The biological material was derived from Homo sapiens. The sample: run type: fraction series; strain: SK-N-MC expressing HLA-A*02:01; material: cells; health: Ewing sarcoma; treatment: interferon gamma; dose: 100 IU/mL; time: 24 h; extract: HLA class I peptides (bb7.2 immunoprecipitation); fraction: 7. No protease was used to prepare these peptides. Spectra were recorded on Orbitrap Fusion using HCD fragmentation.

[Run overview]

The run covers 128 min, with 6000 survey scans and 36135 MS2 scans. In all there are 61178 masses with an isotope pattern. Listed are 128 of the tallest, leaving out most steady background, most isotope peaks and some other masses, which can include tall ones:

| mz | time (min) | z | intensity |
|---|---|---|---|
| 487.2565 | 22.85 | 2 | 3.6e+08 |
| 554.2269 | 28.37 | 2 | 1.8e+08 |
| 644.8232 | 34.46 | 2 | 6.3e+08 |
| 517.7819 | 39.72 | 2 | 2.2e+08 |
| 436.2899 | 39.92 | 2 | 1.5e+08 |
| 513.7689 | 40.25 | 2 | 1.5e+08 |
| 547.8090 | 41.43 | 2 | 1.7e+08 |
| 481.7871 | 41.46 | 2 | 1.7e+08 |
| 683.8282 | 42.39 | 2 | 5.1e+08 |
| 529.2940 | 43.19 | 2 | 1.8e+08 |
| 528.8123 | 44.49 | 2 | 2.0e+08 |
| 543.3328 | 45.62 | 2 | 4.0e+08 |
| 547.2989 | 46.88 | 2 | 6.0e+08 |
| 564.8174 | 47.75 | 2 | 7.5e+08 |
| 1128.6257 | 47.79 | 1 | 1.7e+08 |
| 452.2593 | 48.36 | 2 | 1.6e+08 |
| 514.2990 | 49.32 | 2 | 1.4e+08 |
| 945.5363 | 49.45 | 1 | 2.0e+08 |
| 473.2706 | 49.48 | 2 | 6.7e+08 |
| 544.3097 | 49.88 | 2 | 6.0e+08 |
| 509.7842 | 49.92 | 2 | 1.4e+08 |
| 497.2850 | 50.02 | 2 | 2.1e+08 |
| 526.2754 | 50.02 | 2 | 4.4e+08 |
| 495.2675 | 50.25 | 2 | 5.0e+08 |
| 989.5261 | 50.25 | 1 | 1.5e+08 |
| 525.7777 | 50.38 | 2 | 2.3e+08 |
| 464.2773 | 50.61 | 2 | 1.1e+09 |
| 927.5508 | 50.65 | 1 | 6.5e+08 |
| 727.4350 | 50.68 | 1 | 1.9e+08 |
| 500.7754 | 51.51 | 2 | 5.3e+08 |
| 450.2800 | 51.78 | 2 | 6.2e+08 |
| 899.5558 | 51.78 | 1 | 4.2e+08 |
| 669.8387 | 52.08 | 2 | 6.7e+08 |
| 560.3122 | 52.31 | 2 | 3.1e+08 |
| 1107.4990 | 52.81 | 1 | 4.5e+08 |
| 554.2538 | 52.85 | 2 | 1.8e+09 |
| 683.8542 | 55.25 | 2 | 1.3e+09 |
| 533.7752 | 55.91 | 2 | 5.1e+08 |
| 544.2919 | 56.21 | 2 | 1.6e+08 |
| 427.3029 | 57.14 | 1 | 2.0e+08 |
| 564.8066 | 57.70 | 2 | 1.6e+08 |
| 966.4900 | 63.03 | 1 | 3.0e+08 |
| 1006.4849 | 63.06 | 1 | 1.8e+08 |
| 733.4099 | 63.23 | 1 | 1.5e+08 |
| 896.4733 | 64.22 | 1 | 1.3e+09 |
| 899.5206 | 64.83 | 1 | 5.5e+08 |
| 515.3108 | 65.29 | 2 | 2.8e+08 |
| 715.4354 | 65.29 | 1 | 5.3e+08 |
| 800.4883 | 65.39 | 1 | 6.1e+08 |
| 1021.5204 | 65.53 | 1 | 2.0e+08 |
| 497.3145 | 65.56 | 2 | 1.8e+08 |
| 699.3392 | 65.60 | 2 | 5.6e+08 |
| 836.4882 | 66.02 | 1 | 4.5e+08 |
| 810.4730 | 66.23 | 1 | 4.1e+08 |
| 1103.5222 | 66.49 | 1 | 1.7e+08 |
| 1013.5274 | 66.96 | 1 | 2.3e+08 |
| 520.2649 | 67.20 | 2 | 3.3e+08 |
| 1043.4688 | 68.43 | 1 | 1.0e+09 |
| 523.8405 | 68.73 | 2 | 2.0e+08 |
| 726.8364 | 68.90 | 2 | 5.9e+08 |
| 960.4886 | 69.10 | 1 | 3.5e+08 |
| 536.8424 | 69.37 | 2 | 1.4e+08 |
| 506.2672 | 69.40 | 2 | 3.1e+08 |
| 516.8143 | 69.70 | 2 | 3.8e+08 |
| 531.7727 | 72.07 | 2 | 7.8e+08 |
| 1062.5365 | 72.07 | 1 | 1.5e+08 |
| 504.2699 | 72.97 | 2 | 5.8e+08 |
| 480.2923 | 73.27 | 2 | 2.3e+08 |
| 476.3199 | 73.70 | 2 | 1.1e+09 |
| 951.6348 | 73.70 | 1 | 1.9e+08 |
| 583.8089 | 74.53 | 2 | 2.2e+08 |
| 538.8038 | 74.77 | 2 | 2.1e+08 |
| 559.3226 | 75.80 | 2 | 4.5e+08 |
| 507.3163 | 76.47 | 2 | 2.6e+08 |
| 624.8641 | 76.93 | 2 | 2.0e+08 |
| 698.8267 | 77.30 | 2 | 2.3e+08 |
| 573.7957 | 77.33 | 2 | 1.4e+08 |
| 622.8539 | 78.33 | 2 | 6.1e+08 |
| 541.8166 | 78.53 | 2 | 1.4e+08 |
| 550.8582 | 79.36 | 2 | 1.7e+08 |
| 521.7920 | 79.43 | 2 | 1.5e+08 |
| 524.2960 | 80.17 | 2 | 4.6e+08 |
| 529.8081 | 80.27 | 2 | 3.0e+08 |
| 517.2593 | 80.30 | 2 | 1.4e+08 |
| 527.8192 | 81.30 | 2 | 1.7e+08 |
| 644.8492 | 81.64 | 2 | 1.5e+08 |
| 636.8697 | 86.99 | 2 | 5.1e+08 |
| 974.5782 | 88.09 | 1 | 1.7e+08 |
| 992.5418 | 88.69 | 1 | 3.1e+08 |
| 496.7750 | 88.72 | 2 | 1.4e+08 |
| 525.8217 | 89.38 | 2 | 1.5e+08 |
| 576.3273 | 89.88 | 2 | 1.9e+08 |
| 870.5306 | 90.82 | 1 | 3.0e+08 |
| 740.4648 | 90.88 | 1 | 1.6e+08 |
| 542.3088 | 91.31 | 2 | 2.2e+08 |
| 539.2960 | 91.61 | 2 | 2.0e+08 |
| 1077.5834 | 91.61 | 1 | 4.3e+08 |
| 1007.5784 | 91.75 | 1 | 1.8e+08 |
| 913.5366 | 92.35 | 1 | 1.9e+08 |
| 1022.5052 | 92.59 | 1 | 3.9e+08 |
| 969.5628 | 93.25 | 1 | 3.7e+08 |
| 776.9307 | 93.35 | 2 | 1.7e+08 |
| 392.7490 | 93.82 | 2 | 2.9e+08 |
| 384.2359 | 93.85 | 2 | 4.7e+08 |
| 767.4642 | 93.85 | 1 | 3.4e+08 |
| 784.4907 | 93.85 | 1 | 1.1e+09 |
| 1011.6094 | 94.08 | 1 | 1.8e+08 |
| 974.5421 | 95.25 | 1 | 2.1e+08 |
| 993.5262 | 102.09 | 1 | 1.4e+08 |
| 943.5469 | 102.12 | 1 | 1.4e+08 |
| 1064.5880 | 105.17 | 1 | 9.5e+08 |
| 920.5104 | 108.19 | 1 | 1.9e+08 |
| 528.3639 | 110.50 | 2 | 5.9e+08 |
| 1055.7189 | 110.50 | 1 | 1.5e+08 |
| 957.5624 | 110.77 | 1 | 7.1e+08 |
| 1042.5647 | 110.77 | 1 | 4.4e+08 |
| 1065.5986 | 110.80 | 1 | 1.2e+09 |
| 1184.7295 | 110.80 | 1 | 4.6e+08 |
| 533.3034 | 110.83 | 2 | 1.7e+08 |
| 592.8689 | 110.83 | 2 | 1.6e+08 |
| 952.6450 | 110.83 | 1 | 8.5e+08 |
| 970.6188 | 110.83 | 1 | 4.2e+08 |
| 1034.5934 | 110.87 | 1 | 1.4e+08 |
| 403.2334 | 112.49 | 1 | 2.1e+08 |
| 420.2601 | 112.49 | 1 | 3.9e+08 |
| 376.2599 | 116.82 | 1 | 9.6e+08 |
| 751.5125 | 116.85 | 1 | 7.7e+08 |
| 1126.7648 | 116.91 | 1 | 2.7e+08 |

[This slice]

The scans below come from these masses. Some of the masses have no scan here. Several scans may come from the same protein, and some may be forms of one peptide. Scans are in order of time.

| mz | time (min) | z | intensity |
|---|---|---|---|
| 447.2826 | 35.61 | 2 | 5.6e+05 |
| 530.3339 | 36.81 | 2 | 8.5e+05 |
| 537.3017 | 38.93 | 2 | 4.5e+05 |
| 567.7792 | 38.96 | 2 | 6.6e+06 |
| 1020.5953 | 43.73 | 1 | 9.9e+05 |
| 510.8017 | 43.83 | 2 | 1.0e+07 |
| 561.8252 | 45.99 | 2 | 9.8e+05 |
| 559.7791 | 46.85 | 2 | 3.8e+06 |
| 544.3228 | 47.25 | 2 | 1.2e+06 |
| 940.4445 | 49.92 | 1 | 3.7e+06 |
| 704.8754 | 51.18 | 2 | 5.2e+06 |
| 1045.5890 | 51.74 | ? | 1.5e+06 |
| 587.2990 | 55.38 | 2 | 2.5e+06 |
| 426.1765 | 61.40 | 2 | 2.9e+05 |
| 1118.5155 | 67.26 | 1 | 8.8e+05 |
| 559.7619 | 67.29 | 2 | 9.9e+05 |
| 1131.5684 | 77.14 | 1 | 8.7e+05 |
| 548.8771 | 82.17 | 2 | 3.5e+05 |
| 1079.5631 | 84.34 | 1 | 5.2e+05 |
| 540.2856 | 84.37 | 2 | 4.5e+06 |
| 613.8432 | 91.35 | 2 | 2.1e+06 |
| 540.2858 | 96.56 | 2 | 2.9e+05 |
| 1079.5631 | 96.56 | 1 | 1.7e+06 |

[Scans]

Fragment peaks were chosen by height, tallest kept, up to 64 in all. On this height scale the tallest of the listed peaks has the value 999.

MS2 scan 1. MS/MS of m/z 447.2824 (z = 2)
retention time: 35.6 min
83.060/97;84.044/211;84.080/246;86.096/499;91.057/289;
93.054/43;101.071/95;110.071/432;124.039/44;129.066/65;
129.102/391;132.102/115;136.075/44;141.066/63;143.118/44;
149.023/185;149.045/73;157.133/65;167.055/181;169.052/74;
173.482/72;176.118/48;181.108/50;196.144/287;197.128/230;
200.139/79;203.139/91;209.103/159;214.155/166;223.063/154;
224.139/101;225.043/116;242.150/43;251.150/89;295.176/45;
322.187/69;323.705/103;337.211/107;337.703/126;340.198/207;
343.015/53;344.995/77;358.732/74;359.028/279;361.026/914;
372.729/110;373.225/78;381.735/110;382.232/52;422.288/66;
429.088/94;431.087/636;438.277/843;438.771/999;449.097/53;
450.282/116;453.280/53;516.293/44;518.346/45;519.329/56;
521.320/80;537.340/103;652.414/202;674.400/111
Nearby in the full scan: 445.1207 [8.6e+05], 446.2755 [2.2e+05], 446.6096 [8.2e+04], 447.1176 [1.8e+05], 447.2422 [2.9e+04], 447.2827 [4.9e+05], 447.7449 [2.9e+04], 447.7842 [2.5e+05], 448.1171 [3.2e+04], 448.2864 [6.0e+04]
What it could be: {"QLAKIHAI": "98%"}
Ions assigned: 132.102 y1, 203.139 y2, 340.198 y3, 453.280 y4, 652.414 y6, 242.150 b2, 381.735 b7(2+), 322.187 y3-H2O, 224.139 b2-H2O, 295.176 b3-H2O, 537.340 b5-NH3, 674.400 b6-NH3, 337.211 b6-H2O(2+), 337.703 b6-NH3(2+), 372.729 b7-H2O(2+), 373.225 b7-NH3(2+), 101.071 a1, 214.155 a2, 438.277 precursor-H2O(2+), 438.771 precursor-NH3(2+), 181.108 int HA-CO, 200.139 int AK, 209.103 int HA, 251.150 int IH, 450.282 int AKIH, 84.044 immonium Q-NH3, 84.080 immonium K-NH3, 86.096 immonium L/I, 110.071 immonium H

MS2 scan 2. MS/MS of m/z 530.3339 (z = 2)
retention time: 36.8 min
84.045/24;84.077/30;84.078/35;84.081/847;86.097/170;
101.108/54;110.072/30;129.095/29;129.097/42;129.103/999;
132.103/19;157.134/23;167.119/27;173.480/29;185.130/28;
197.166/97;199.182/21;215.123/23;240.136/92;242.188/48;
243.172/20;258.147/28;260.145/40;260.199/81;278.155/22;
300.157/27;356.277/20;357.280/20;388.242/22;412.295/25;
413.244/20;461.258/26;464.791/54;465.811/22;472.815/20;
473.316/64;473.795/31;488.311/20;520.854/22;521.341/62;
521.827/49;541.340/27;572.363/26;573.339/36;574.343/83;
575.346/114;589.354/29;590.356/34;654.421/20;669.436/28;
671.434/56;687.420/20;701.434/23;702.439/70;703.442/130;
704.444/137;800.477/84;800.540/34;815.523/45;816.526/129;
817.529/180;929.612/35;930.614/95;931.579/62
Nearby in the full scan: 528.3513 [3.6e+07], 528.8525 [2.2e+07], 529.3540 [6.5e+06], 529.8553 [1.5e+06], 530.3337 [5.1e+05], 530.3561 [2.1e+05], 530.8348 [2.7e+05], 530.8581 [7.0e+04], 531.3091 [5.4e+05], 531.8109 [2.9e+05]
What it could be: {"KMKAIVEKL": "99%"}
Ions assigned: 132.103 y1, 260.199 y2, 488.311 y4, 931.579 y8, 260.145 b2, 388.242 b3, 572.363 b5, 671.434 b6, 800.477 b7, 464.791 b8(2+), 242.188 y2-H2O, 243.172 y2-NH3, 654.421 y6-H2O, 101.108 a1, 521.827 precursor-NH3(2+), 84.045 immonium E-H2O, 84.081 immonium K-NH3, 86.097 immonium L/I

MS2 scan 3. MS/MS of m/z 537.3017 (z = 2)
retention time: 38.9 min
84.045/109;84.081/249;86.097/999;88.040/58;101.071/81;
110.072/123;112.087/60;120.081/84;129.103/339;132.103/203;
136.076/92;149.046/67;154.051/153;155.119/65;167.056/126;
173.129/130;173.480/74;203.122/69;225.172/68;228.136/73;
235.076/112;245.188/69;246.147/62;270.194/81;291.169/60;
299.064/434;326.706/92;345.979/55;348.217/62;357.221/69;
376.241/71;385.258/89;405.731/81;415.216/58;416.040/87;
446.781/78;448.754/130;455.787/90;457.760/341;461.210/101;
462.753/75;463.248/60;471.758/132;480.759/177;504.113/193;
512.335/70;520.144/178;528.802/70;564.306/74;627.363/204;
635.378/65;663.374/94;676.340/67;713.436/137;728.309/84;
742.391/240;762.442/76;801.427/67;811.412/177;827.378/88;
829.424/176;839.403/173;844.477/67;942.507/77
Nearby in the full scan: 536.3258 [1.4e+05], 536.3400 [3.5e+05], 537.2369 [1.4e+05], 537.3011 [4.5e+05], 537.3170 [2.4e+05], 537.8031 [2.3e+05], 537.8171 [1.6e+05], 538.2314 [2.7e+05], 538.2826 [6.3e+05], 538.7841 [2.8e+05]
What it could be: {"RLKNDDSLL": "99%"}
Ions assigned: 132.103 y1, 245.188 y2, 270.194 b2, 512.335 b4, 627.363 b5, 742.391 b6, 829.424 b7, 415.216 b7(2+), 942.507 b8, 471.758 b8(2+), 811.412 b7-H2O, 462.753 b8-H2O(2+), 463.248 b8-NH3(2+), 801.427 a7, 84.081 immonium K-NH3, 86.097 immonium L/I, 88.040 immonium D, 112.087 immonium R-NH3

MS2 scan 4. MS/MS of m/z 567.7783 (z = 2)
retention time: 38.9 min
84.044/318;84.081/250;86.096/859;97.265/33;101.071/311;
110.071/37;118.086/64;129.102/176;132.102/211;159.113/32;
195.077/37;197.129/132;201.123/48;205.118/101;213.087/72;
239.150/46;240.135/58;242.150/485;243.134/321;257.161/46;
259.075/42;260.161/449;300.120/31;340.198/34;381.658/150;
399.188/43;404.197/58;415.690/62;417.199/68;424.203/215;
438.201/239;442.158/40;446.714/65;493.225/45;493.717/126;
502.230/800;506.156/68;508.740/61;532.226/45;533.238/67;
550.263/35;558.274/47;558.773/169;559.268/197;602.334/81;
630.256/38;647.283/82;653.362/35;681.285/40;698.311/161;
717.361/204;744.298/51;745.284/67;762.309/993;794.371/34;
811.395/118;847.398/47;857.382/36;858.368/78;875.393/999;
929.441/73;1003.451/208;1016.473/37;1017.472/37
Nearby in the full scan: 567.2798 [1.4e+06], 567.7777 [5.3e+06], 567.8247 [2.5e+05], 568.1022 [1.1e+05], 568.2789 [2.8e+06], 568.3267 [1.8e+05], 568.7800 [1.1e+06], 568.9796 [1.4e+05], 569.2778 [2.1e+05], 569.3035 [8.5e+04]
What it could be: {"KQM(ox)ENDIQL": "99%"}
Ions assigned: 132.102 y1, 260.161 y2, 257.161 b2, 404.197 b3, 533.238 b4, 647.283 b5, 762.309 b6, 381.658 b6(2+), 875.393 b7, 438.201 b7(2+), 1003.451 b8, 502.230 b8(2+), 242.150 y2-H2O, 243.134 y2-NH3, 239.150 b2-H2O, 240.135 b2-NH3, 340.198 b3-CH4SO, 630.256 b5-NH3, 698.311 b6-CH4SO, 744.298 b6-H2O, 745.284 b6-NH3, 811.395 b7-CH4SO, 857.382 b7-H2O, 858.368 b7-NH3, 493.225 b8-H2O(2+), 493.717 b8-NH3(2+), 847.398 a7, 558.773 precursor-H2O(2+), 559.268 precursor-NH3(2+), 506.156 int M(ox)END, 84.044 immonium E-H2O, 84.081 immonium K-NH3, 86.096 immonium L/I, 101.071 immonium Q
Apparently also in the isolation window: KLM(ox)NVDPDSV [z=2] - 118.086 y1, 205.118 y2, 417.199 y4, 532.226 y5, 602.334 b5, 717.361 b6, 929.441 b8, 1016.473 b9

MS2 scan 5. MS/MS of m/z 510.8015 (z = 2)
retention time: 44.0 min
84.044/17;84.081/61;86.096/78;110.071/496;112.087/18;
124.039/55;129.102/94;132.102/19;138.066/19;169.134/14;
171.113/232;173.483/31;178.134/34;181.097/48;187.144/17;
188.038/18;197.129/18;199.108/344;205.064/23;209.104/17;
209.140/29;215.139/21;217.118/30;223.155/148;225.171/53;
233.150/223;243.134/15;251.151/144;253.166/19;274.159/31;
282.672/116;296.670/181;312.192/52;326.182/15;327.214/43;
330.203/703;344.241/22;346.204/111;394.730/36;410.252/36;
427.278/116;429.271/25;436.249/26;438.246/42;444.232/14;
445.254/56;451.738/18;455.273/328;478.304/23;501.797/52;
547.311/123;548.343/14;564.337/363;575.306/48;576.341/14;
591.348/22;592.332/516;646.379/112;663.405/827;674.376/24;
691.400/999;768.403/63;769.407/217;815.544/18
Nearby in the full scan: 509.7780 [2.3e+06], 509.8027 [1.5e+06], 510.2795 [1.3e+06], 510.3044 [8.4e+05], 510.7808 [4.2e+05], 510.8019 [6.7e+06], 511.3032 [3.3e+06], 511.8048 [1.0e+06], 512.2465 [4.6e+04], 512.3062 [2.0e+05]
What it could be: {"RLGQHVPTL": "99%"}
Ions assigned: 132.102 y1, 233.150 y2, 330.203 y3, 429.271 y4, 327.214 b3, 455.273 b4, 592.332 b5, 296.670 b5(2+), 691.400 b6, 346.204 b6(2+), 394.730 b7(2+), 445.254 b8(2+), 215.139 y2-H2O, 312.192 y3-H2O, 253.166 b2-NH3, 438.246 b4-NH3, 575.306 b5-NH3, 674.376 b6-NH3, 436.249 b8-H2O(2+), 427.278 a4, 564.337 a5, 663.405 a6, 501.797 precursor-H2O(2+), 169.134 int VP-CO, 171.113 int LG, 181.097 int PT-H2O, 197.129 int VP, 199.108 int PT, 84.044 immonium Q-NH3, 86.096 immonium L/I, 110.071 immonium H, 112.087 immonium R-NH3

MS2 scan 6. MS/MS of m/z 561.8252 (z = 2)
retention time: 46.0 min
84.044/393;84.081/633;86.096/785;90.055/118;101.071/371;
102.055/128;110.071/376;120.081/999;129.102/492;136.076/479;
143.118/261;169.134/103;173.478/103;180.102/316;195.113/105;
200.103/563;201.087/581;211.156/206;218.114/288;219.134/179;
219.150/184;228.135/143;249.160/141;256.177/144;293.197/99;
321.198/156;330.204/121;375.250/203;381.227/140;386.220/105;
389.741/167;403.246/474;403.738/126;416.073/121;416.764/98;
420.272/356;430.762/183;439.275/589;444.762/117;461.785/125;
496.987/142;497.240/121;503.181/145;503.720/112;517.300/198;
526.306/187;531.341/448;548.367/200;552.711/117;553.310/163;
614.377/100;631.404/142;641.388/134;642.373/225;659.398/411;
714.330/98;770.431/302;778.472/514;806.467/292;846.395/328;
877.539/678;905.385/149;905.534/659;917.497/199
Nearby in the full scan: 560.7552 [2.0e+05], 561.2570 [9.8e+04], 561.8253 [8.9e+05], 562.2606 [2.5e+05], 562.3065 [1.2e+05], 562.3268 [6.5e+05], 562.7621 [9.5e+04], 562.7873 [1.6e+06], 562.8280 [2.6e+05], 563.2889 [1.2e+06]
What it could be: {"RVFKQFVQA": "99%"}
Ions assigned: 90.055 y1, 218.114 y2, 256.177 b2, 403.246 b3, 531.341 b4, 659.398 b5, 330.204 b5(2+), 806.467 b6, 403.738 b6(2+), 905.534 b7, 517.300 b8(2+), 200.103 y2-H2O, 201.087 y2-NH3, 386.220 b3-NH3, 641.388 b5-H2O, 642.373 b5-NH3, 321.198 b5-H2O(2+), 444.762 b7-NH3(2+), 375.250 a3, 631.404 a5, 778.472 a6, 877.539 a7, 553.310 precursor-NH3(2+), 84.044 immonium Q-NH3, 84.081 immonium K-NH3, 101.071 immonium Q, 120.081 immonium F

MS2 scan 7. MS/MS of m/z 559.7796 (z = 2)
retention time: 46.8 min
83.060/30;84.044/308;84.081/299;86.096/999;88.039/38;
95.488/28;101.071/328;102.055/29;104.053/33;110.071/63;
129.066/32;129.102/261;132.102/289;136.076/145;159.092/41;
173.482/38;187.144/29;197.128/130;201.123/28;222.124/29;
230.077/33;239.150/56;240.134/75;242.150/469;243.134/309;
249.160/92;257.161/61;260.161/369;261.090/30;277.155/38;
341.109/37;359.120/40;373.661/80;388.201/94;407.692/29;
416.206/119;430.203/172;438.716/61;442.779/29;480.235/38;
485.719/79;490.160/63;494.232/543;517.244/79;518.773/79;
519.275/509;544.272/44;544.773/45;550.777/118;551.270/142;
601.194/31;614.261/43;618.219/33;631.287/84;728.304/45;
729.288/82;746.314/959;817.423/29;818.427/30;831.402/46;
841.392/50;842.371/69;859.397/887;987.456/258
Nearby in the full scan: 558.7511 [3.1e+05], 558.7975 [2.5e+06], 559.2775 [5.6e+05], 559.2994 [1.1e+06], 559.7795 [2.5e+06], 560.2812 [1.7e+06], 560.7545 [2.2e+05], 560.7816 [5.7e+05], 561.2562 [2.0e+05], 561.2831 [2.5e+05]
Against scan 4, this peptide measures about 16.00 Da lighter. Recurring here: scan 4's b2, y1 and y2. Moved by the same mass, divided by the ion's charge: scan 4's b3 to 388.201, b4 to 517.244, b5 to 631.287, b6 to 746.314, b6(2+) to 373.661.
What it could be: {"KQMENDIQL": "99%"}
Ions assigned: 132.102 y1, 260.161 y2, 257.161 b2, 388.201 b3, 517.244 b4, 631.287 b5, 746.314 b6, 373.661 b6(2+), 859.397 b7, 430.203 b7(2+), 987.456 b8, 494.232 b8(2+), 242.150 y2-H2O, 243.134 y2-NH3, 239.150 b2-H2O, 240.134 b2-NH3, 614.261 b5-NH3, 728.304 b6-H2O, 729.288 b6-NH3, 841.392 b7-H2O, 842.371 b7-NH3, 485.719 b8-NH3(2+), 831.402 a7, 550.777 precursor-H2O(2+), 551.270 precursor-NH3(2+), 230.077 int ND, 261.090 int ME, 341.109 int END-H2O, 359.120 int END, 490.160 int MEND, 84.044 immonium E-H2O, 84.081 immonium K-NH3, 86.096 immonium L/I, 88.039 immonium D, 101.071 immonium Q, 102.055 immonium E, 104.053 immonium M

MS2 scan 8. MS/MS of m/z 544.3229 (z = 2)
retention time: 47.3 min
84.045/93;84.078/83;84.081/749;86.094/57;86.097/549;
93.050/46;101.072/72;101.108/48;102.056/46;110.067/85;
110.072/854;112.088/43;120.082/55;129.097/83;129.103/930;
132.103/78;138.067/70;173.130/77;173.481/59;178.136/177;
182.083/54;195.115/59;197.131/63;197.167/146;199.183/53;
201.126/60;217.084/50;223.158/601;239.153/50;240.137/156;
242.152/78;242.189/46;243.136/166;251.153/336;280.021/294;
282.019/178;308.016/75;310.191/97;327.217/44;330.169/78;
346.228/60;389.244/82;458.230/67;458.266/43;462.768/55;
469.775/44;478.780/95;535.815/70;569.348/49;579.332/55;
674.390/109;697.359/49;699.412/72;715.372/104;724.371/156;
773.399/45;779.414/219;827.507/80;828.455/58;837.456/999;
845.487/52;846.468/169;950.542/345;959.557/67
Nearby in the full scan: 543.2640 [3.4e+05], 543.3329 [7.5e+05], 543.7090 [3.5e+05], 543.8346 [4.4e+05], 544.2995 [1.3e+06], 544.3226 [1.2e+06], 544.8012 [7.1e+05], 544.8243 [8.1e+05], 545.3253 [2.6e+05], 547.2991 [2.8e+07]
What it could be: {"KITDLQKEL": "99%"}
Ions assigned: 132.103 y1, 389.244 y3, 846.468 y7, 959.557 y8, 242.189 b2, 458.266 b4, 699.412 b6, 827.507 b7, 478.780 b8(2+), 243.136 y2-H2O, 828.455 y7-H2O, 469.775 b8-H2O(2+), 101.108 a1, 535.815 precursor-NH3(2+), 84.045 immonium E-H2O, 84.081 immonium K-NH3, 86.097 immonium L/I, 101.072 immonium Q, 102.056 immonium E

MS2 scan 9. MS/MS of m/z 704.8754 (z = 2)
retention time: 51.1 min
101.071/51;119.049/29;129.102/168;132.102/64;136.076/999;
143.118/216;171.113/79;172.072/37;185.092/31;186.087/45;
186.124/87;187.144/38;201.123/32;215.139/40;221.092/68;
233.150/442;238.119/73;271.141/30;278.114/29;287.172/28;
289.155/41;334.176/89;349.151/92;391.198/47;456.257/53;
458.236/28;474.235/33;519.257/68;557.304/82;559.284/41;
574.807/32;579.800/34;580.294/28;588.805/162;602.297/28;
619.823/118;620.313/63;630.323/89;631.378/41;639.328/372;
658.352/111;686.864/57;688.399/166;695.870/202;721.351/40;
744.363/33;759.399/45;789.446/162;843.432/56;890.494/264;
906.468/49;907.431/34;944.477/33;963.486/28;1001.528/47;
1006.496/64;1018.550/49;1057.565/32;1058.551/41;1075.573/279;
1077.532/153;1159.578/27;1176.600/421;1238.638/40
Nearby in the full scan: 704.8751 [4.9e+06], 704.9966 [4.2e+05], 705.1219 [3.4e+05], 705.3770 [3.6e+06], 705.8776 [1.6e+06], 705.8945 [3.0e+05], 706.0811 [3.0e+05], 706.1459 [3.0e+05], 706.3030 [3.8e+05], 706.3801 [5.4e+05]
What it could be: {"GLYGQTTGKGNVTL": "99%"}
Ions assigned: 132.102 y1, 233.150 y2, 631.378 y6, 688.399 y7, 789.446 y8, 890.494 y9, 1018.550 y10, 1075.573 y11, 1238.638 y12, 619.823 y12(2+), 171.113 b2, 334.176 b3, 391.198 b4, 519.257 b5, 721.351 b7, 906.468 b9, 963.486 b10, 1077.532 b11, 1176.600 b12, 588.805 b12(2+), 639.328 b13(2+), 215.139 y2-H2O, 1001.528 y10-NH3, 1057.565 y11-H2O, 1058.551 y11-NH3, 602.297 b6-H2O, 1159.578 b12-NH3, 579.800 b12-H2O(2+), 580.294 b12-NH3(2+), 630.323 b13-H2O(2+), 143.118 a2, 695.870 precursor-H2O(2+), 172.072 int GN, 186.087 int GQ, 186.124 int GK, 201.123 int VT, 221.092 int YG, 271.141 int GNV, 287.172 int TGK, 349.151 int YGQ, 101.071 immonium Q, 136.076 immonium Y

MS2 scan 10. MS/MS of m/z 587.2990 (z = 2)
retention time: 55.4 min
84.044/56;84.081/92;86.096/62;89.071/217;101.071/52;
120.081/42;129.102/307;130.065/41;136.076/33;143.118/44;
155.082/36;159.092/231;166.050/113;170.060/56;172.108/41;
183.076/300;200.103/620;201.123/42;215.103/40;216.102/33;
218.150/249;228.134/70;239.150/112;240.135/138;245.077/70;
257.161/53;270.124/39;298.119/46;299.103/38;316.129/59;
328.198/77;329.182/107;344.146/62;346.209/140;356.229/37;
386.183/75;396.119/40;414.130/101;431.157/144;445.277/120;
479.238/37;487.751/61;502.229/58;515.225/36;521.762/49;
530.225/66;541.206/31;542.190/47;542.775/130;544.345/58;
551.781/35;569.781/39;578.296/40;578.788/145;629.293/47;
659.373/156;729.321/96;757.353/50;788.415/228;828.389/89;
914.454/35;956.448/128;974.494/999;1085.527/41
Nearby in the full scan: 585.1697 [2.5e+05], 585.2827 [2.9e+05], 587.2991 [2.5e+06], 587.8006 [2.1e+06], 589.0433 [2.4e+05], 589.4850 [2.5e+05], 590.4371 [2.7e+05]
What it could be: {"AQWEDVVQKA": "99%"}
Ions assigned: 218.150 y2, 346.209 y3, 445.277 y4, 544.345 y5, 659.373 y6, 788.415 y7, 974.494 y8, 487.751 y8(2+), 551.781 y9(2+), 200.103 b2, 386.183 b3, 515.225 b4, 729.321 b6, 828.389 b7, 956.448 b8, 542.775 b9(2+), 201.123 y2-NH3, 328.198 y3-H2O, 329.182 y3-NH3, 479.238 y8-NH3(2+), 1085.527 y9-NH3, 183.076 b2-NH3, 172.108 a2, 578.296 precursor-H2O(2+), 578.788 precursor-NH3(2+), 215.103 int DV, 228.134 int VQ, 245.077 int ED, 257.161 int QK, 298.119 int WE-H2O, 316.129 int WE, 344.146 int EDV, 356.229 int VQK, 431.157 int WED, 530.225 int WEDV, 84.044 immonium E-H2O, 84.081 immonium K-NH3, 101.071 immonium Q, 159.092 immonium W

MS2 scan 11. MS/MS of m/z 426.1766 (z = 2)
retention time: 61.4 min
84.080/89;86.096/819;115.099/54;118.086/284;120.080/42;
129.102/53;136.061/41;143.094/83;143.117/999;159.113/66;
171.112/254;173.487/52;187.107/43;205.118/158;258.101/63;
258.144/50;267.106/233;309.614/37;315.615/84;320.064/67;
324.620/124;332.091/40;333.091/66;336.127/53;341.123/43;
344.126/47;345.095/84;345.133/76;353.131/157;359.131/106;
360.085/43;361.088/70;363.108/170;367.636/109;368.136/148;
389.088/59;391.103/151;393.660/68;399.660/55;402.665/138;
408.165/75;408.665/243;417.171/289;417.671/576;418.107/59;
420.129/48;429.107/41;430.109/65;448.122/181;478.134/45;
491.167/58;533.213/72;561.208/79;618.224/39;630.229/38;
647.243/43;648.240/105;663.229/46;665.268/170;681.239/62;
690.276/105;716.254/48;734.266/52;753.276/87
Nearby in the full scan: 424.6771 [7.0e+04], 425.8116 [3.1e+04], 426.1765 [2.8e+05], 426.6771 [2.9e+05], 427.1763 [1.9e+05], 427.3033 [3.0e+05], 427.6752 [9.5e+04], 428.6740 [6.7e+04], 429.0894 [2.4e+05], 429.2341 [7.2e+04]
What it could be: unassigned

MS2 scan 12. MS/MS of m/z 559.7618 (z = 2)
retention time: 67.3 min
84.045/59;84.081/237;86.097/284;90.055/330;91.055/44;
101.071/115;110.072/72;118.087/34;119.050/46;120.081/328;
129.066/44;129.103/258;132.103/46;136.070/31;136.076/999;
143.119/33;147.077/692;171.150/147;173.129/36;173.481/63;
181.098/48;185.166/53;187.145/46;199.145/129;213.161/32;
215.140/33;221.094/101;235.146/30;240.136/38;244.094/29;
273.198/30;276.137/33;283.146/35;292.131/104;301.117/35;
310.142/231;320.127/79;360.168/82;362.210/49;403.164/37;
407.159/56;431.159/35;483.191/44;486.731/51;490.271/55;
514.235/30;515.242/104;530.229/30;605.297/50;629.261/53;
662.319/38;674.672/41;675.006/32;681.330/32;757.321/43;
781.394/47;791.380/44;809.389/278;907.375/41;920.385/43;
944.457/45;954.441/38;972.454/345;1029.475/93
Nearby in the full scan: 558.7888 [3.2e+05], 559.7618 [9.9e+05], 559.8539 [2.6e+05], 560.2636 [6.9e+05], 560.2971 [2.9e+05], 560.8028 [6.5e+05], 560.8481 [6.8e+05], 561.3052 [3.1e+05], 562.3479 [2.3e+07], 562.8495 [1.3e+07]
What it could be: {"VVYQDGFYGA": "99%"}
Ions assigned: 90.055 y1, 147.077 y2, 310.142 y3, 514.235 y5, 629.261 y6, 757.321 y7, 920.385 y8, 199.145 b2, 362.210 b3, 490.271 b4, 605.297 b5, 662.319 b6, 809.389 b7, 972.454 b8, 1029.475 b9, 129.066 y2-H2O, 292.131 y3-H2O, 791.380 b7-H2O, 954.441 b8-H2O, 171.150 a2, 781.394 a7, 944.457 a8, 221.094 int YG, 244.094 int QD, 301.117 int QDG, 320.127 int DGF, 407.159 int YQD, 483.191 int DGFY, 84.045 immonium Q-NH3, 101.071 immonium Q, 120.081 immonium F, 136.076 immonium Y

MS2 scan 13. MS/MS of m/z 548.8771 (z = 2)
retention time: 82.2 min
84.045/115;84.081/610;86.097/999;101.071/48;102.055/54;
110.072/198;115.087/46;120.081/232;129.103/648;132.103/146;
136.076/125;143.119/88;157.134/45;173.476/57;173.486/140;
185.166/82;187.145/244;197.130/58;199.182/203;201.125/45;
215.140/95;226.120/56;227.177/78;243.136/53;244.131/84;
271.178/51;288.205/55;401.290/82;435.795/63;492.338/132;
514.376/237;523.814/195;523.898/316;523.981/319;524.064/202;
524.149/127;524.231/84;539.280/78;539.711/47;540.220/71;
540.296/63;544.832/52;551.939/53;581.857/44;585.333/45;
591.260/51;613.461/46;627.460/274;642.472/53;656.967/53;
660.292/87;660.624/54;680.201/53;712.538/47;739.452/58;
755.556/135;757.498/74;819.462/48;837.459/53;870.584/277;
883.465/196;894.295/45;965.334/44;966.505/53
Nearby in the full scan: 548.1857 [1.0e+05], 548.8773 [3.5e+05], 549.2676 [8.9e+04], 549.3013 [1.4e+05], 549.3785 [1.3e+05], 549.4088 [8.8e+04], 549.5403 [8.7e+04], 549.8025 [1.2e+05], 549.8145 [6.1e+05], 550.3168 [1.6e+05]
What it could be: {"LLDKLLIRL": "98%"}
Ions assigned: 132.103 y1, 288.205 y2, 401.290 y3, 514.376 y4, 627.460 y5, 755.556 y6, 870.584 y7, 435.795 y7(2+), 492.338 y8(2+), 227.177 b2, 271.178 y2-NH3, 199.182 a2, 84.081 immonium K-NH3, 86.097 immonium L/I

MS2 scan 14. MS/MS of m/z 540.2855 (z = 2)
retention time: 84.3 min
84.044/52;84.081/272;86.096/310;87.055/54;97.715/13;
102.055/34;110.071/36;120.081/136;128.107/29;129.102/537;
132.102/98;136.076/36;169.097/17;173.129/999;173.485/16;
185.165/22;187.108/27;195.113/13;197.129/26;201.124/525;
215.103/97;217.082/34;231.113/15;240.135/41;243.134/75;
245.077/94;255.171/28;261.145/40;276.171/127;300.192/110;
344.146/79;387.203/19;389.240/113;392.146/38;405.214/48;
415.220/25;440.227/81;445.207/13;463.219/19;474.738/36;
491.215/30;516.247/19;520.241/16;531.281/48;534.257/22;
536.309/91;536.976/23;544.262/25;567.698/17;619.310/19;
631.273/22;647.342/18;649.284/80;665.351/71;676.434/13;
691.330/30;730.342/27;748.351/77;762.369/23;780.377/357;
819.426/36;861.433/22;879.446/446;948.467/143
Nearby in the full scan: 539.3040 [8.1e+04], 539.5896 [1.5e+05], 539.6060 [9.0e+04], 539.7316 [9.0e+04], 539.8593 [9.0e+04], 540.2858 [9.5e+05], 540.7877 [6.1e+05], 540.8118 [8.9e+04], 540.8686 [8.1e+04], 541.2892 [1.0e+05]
What it could be: {"SLVDEFKEL": "99%"}
Ions assigned: 132.102 y1, 261.145 y2, 389.240 y3, 536.309 y4, 665.351 y5, 780.377 y6, 879.446 y7, 440.227 y7(2+), 201.124 b2, 300.192 b3, 415.220 b4, 544.262 b5, 691.330 b6, 819.426 b7, 948.467 b8, 474.738 b8(2+), 243.134 y2-H2O, 647.342 y5-H2O, 762.369 y6-H2O, 861.433 y7-H2O, 173.129 a2, 531.281 precursor-H2O(2+), 187.108 int VD-CO, 215.103 int VD, 217.082 int DE-CO, 245.077 int DE, 276.171 int FK, 344.146 int VDE, 387.203 int EFK-H2O, 392.146 int DEF, 405.214 int EFK, 491.215 int VDEF, 520.241 int DEFK, 534.257 int EFKE, 84.044 immonium E-H2O, 84.081 immonium K-NH3, 86.096 immonium L/I, 102.055 immonium E, 120.081 immonium F

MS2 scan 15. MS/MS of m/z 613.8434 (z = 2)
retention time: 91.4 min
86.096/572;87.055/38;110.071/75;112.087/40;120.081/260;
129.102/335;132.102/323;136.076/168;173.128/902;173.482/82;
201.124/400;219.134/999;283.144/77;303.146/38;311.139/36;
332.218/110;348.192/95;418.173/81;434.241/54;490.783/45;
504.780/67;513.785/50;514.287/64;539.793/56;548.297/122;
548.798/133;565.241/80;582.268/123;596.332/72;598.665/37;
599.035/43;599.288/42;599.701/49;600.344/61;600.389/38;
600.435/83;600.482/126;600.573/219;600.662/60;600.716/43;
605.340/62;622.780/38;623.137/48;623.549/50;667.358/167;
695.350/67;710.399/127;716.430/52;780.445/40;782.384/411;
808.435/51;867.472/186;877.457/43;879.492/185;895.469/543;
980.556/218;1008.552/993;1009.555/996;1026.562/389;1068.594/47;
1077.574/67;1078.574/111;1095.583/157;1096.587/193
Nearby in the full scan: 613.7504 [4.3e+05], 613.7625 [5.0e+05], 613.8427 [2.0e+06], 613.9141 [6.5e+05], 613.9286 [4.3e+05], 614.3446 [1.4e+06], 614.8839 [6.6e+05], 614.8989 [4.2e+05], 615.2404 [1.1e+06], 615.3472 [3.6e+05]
What it could be: {"SLFYRDIISI": "99%"}
Ions assigned: 132.102 y1, 219.134 y2, 332.218 y3, 716.430 y6, 879.492 y7, 1026.562 y8, 513.785 y8(2+), 201.124 b2, 348.192 b3, 667.358 b5, 782.384 b6, 895.469 b7, 1008.552 b8, 504.780 b8(2+), 1095.583 b9, 548.297 b9(2+), 877.457 b7-H2O, 1077.574 b9-H2O, 173.128 a2, 867.472 a7, 980.556 a8, 283.144 int FY-CO, 311.139 int FY, 582.268 int FYRD, 86.096 immonium L/I, 112.087 immonium R-NH3, 120.081 immonium F, 136.076 immonium Y, 514.287 y8(2+) isotope, 548.798 b9(2+) isotope, 1009.555 b8 isotope, 1096.587 b9 isotope

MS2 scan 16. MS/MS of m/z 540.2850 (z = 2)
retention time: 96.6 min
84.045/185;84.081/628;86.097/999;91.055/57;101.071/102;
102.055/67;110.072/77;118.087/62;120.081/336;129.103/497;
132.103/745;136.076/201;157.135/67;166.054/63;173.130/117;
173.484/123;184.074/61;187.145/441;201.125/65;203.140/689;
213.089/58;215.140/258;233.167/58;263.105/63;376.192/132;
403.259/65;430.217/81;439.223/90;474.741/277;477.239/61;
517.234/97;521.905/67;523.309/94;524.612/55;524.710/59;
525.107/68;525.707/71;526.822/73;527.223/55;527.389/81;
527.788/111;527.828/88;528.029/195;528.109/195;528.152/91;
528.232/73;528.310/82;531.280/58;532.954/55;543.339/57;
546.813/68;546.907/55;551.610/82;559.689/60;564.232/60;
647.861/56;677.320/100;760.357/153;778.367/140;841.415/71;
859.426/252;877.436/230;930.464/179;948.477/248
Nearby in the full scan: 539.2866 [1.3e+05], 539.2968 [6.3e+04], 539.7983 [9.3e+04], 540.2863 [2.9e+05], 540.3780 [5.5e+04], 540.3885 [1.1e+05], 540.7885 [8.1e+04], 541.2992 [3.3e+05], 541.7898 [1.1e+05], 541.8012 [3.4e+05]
What it could be: {"TLFDAETVAL": "99%"}
Ions assigned: 132.103 y1, 203.140 y2, 403.259 y4, 215.140 b2, 477.239 b4, 677.320 b6, 778.367 b7, 877.436 b8, 948.477 b9, 760.357 b7-H2O, 859.426 b8-H2O, 930.464 b9-H2O, 187.145 a2, 531.280 precursor-H2O(2+), 173.130 int TV-CO, 201.125 int TV, 263.105 int FD, 376.192 int LFD, 84.045 immonium E-H2O, 86.097 immonium L/I, 102.055 immonium E, 120.081 immonium F

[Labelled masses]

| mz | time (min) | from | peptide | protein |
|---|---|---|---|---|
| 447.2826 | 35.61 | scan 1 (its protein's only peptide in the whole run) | QLAKIHAI | ETNK1 (rests on one peptide) |
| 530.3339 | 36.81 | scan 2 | KMKAIVEKL | XRCC6 |
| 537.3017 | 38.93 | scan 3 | RLKNDDSLL | CHD1 (or a close relative) |
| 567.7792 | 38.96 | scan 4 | KQM(ox)ENDIQL | CENPE |
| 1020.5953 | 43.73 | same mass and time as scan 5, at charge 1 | RLGQHVPTL | SAR1A (or a close relative) |
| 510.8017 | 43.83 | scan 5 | RLGQHVPTL | SAR1A (or a close relative) |
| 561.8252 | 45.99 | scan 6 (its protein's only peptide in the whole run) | RVFKQFVQA | ABHD3 (rests on one peptide) |
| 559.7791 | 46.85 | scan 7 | KQMENDIQL | CENPE |
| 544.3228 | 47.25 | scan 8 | KITDLQKEL | CENPE |
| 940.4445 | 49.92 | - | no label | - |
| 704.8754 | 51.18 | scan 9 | GLYGQTTGKGNVTL | SAR1A |
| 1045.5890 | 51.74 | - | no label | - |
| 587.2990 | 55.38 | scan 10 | AQWEDVVQKA | MEA1 |
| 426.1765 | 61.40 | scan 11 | no label | - |
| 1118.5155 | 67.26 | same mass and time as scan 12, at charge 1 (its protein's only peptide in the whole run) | VVYQDGFYGA | RBFOX2 (or a close relative) (rests on one peptide) |
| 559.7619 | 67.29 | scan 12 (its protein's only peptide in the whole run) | VVYQDGFYGA | RBFOX2 (or a close relative) (rests on one peptide) |
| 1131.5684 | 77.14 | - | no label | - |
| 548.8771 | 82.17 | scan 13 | LLDKLLIRL | CHD1 |
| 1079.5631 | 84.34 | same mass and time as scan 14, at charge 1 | SLVDEFKEL | XRCC6 |
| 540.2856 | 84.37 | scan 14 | SLVDEFKEL | XRCC6 |
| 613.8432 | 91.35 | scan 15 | SLFYRDIISI | XRCC6 |
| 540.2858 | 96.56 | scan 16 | TLFDAETVAL | CENPE |
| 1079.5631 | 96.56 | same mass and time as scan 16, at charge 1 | TLFDAETVAL | CENPE |

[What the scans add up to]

- Scans 2, 14 and 15: 3 peptides of X-ray repair cross-complementing protein 6 (XRCC6, P12956). These scans cover residues 214-223, 461-469 and 520-528 of its 609 residues.
- Scans 3 and 13: 2 peptides of Chromodomain-helicase-DNA-binding protein 1 (CHD1, O14646). These scans cover residues 618-626 and 792-800 of its 1710 residues. 1 of the peptides could also come from a close relative.
- Scans 4, 7, 8 and 16: 3 peptides of Centromere-associated protein E (CENPE, Q02224). These scans cover residues 626-635, 663-671 and 721-729 of its 2701 residues.
- Scans 5 and 9: 2 peptides of Small COPII coat GTPase SAR1A (SAR1A, Q9NR31). These scans cover residues 49-57 and 152-165 of its 198 residues. 1 of the peptides could also come from a close relative.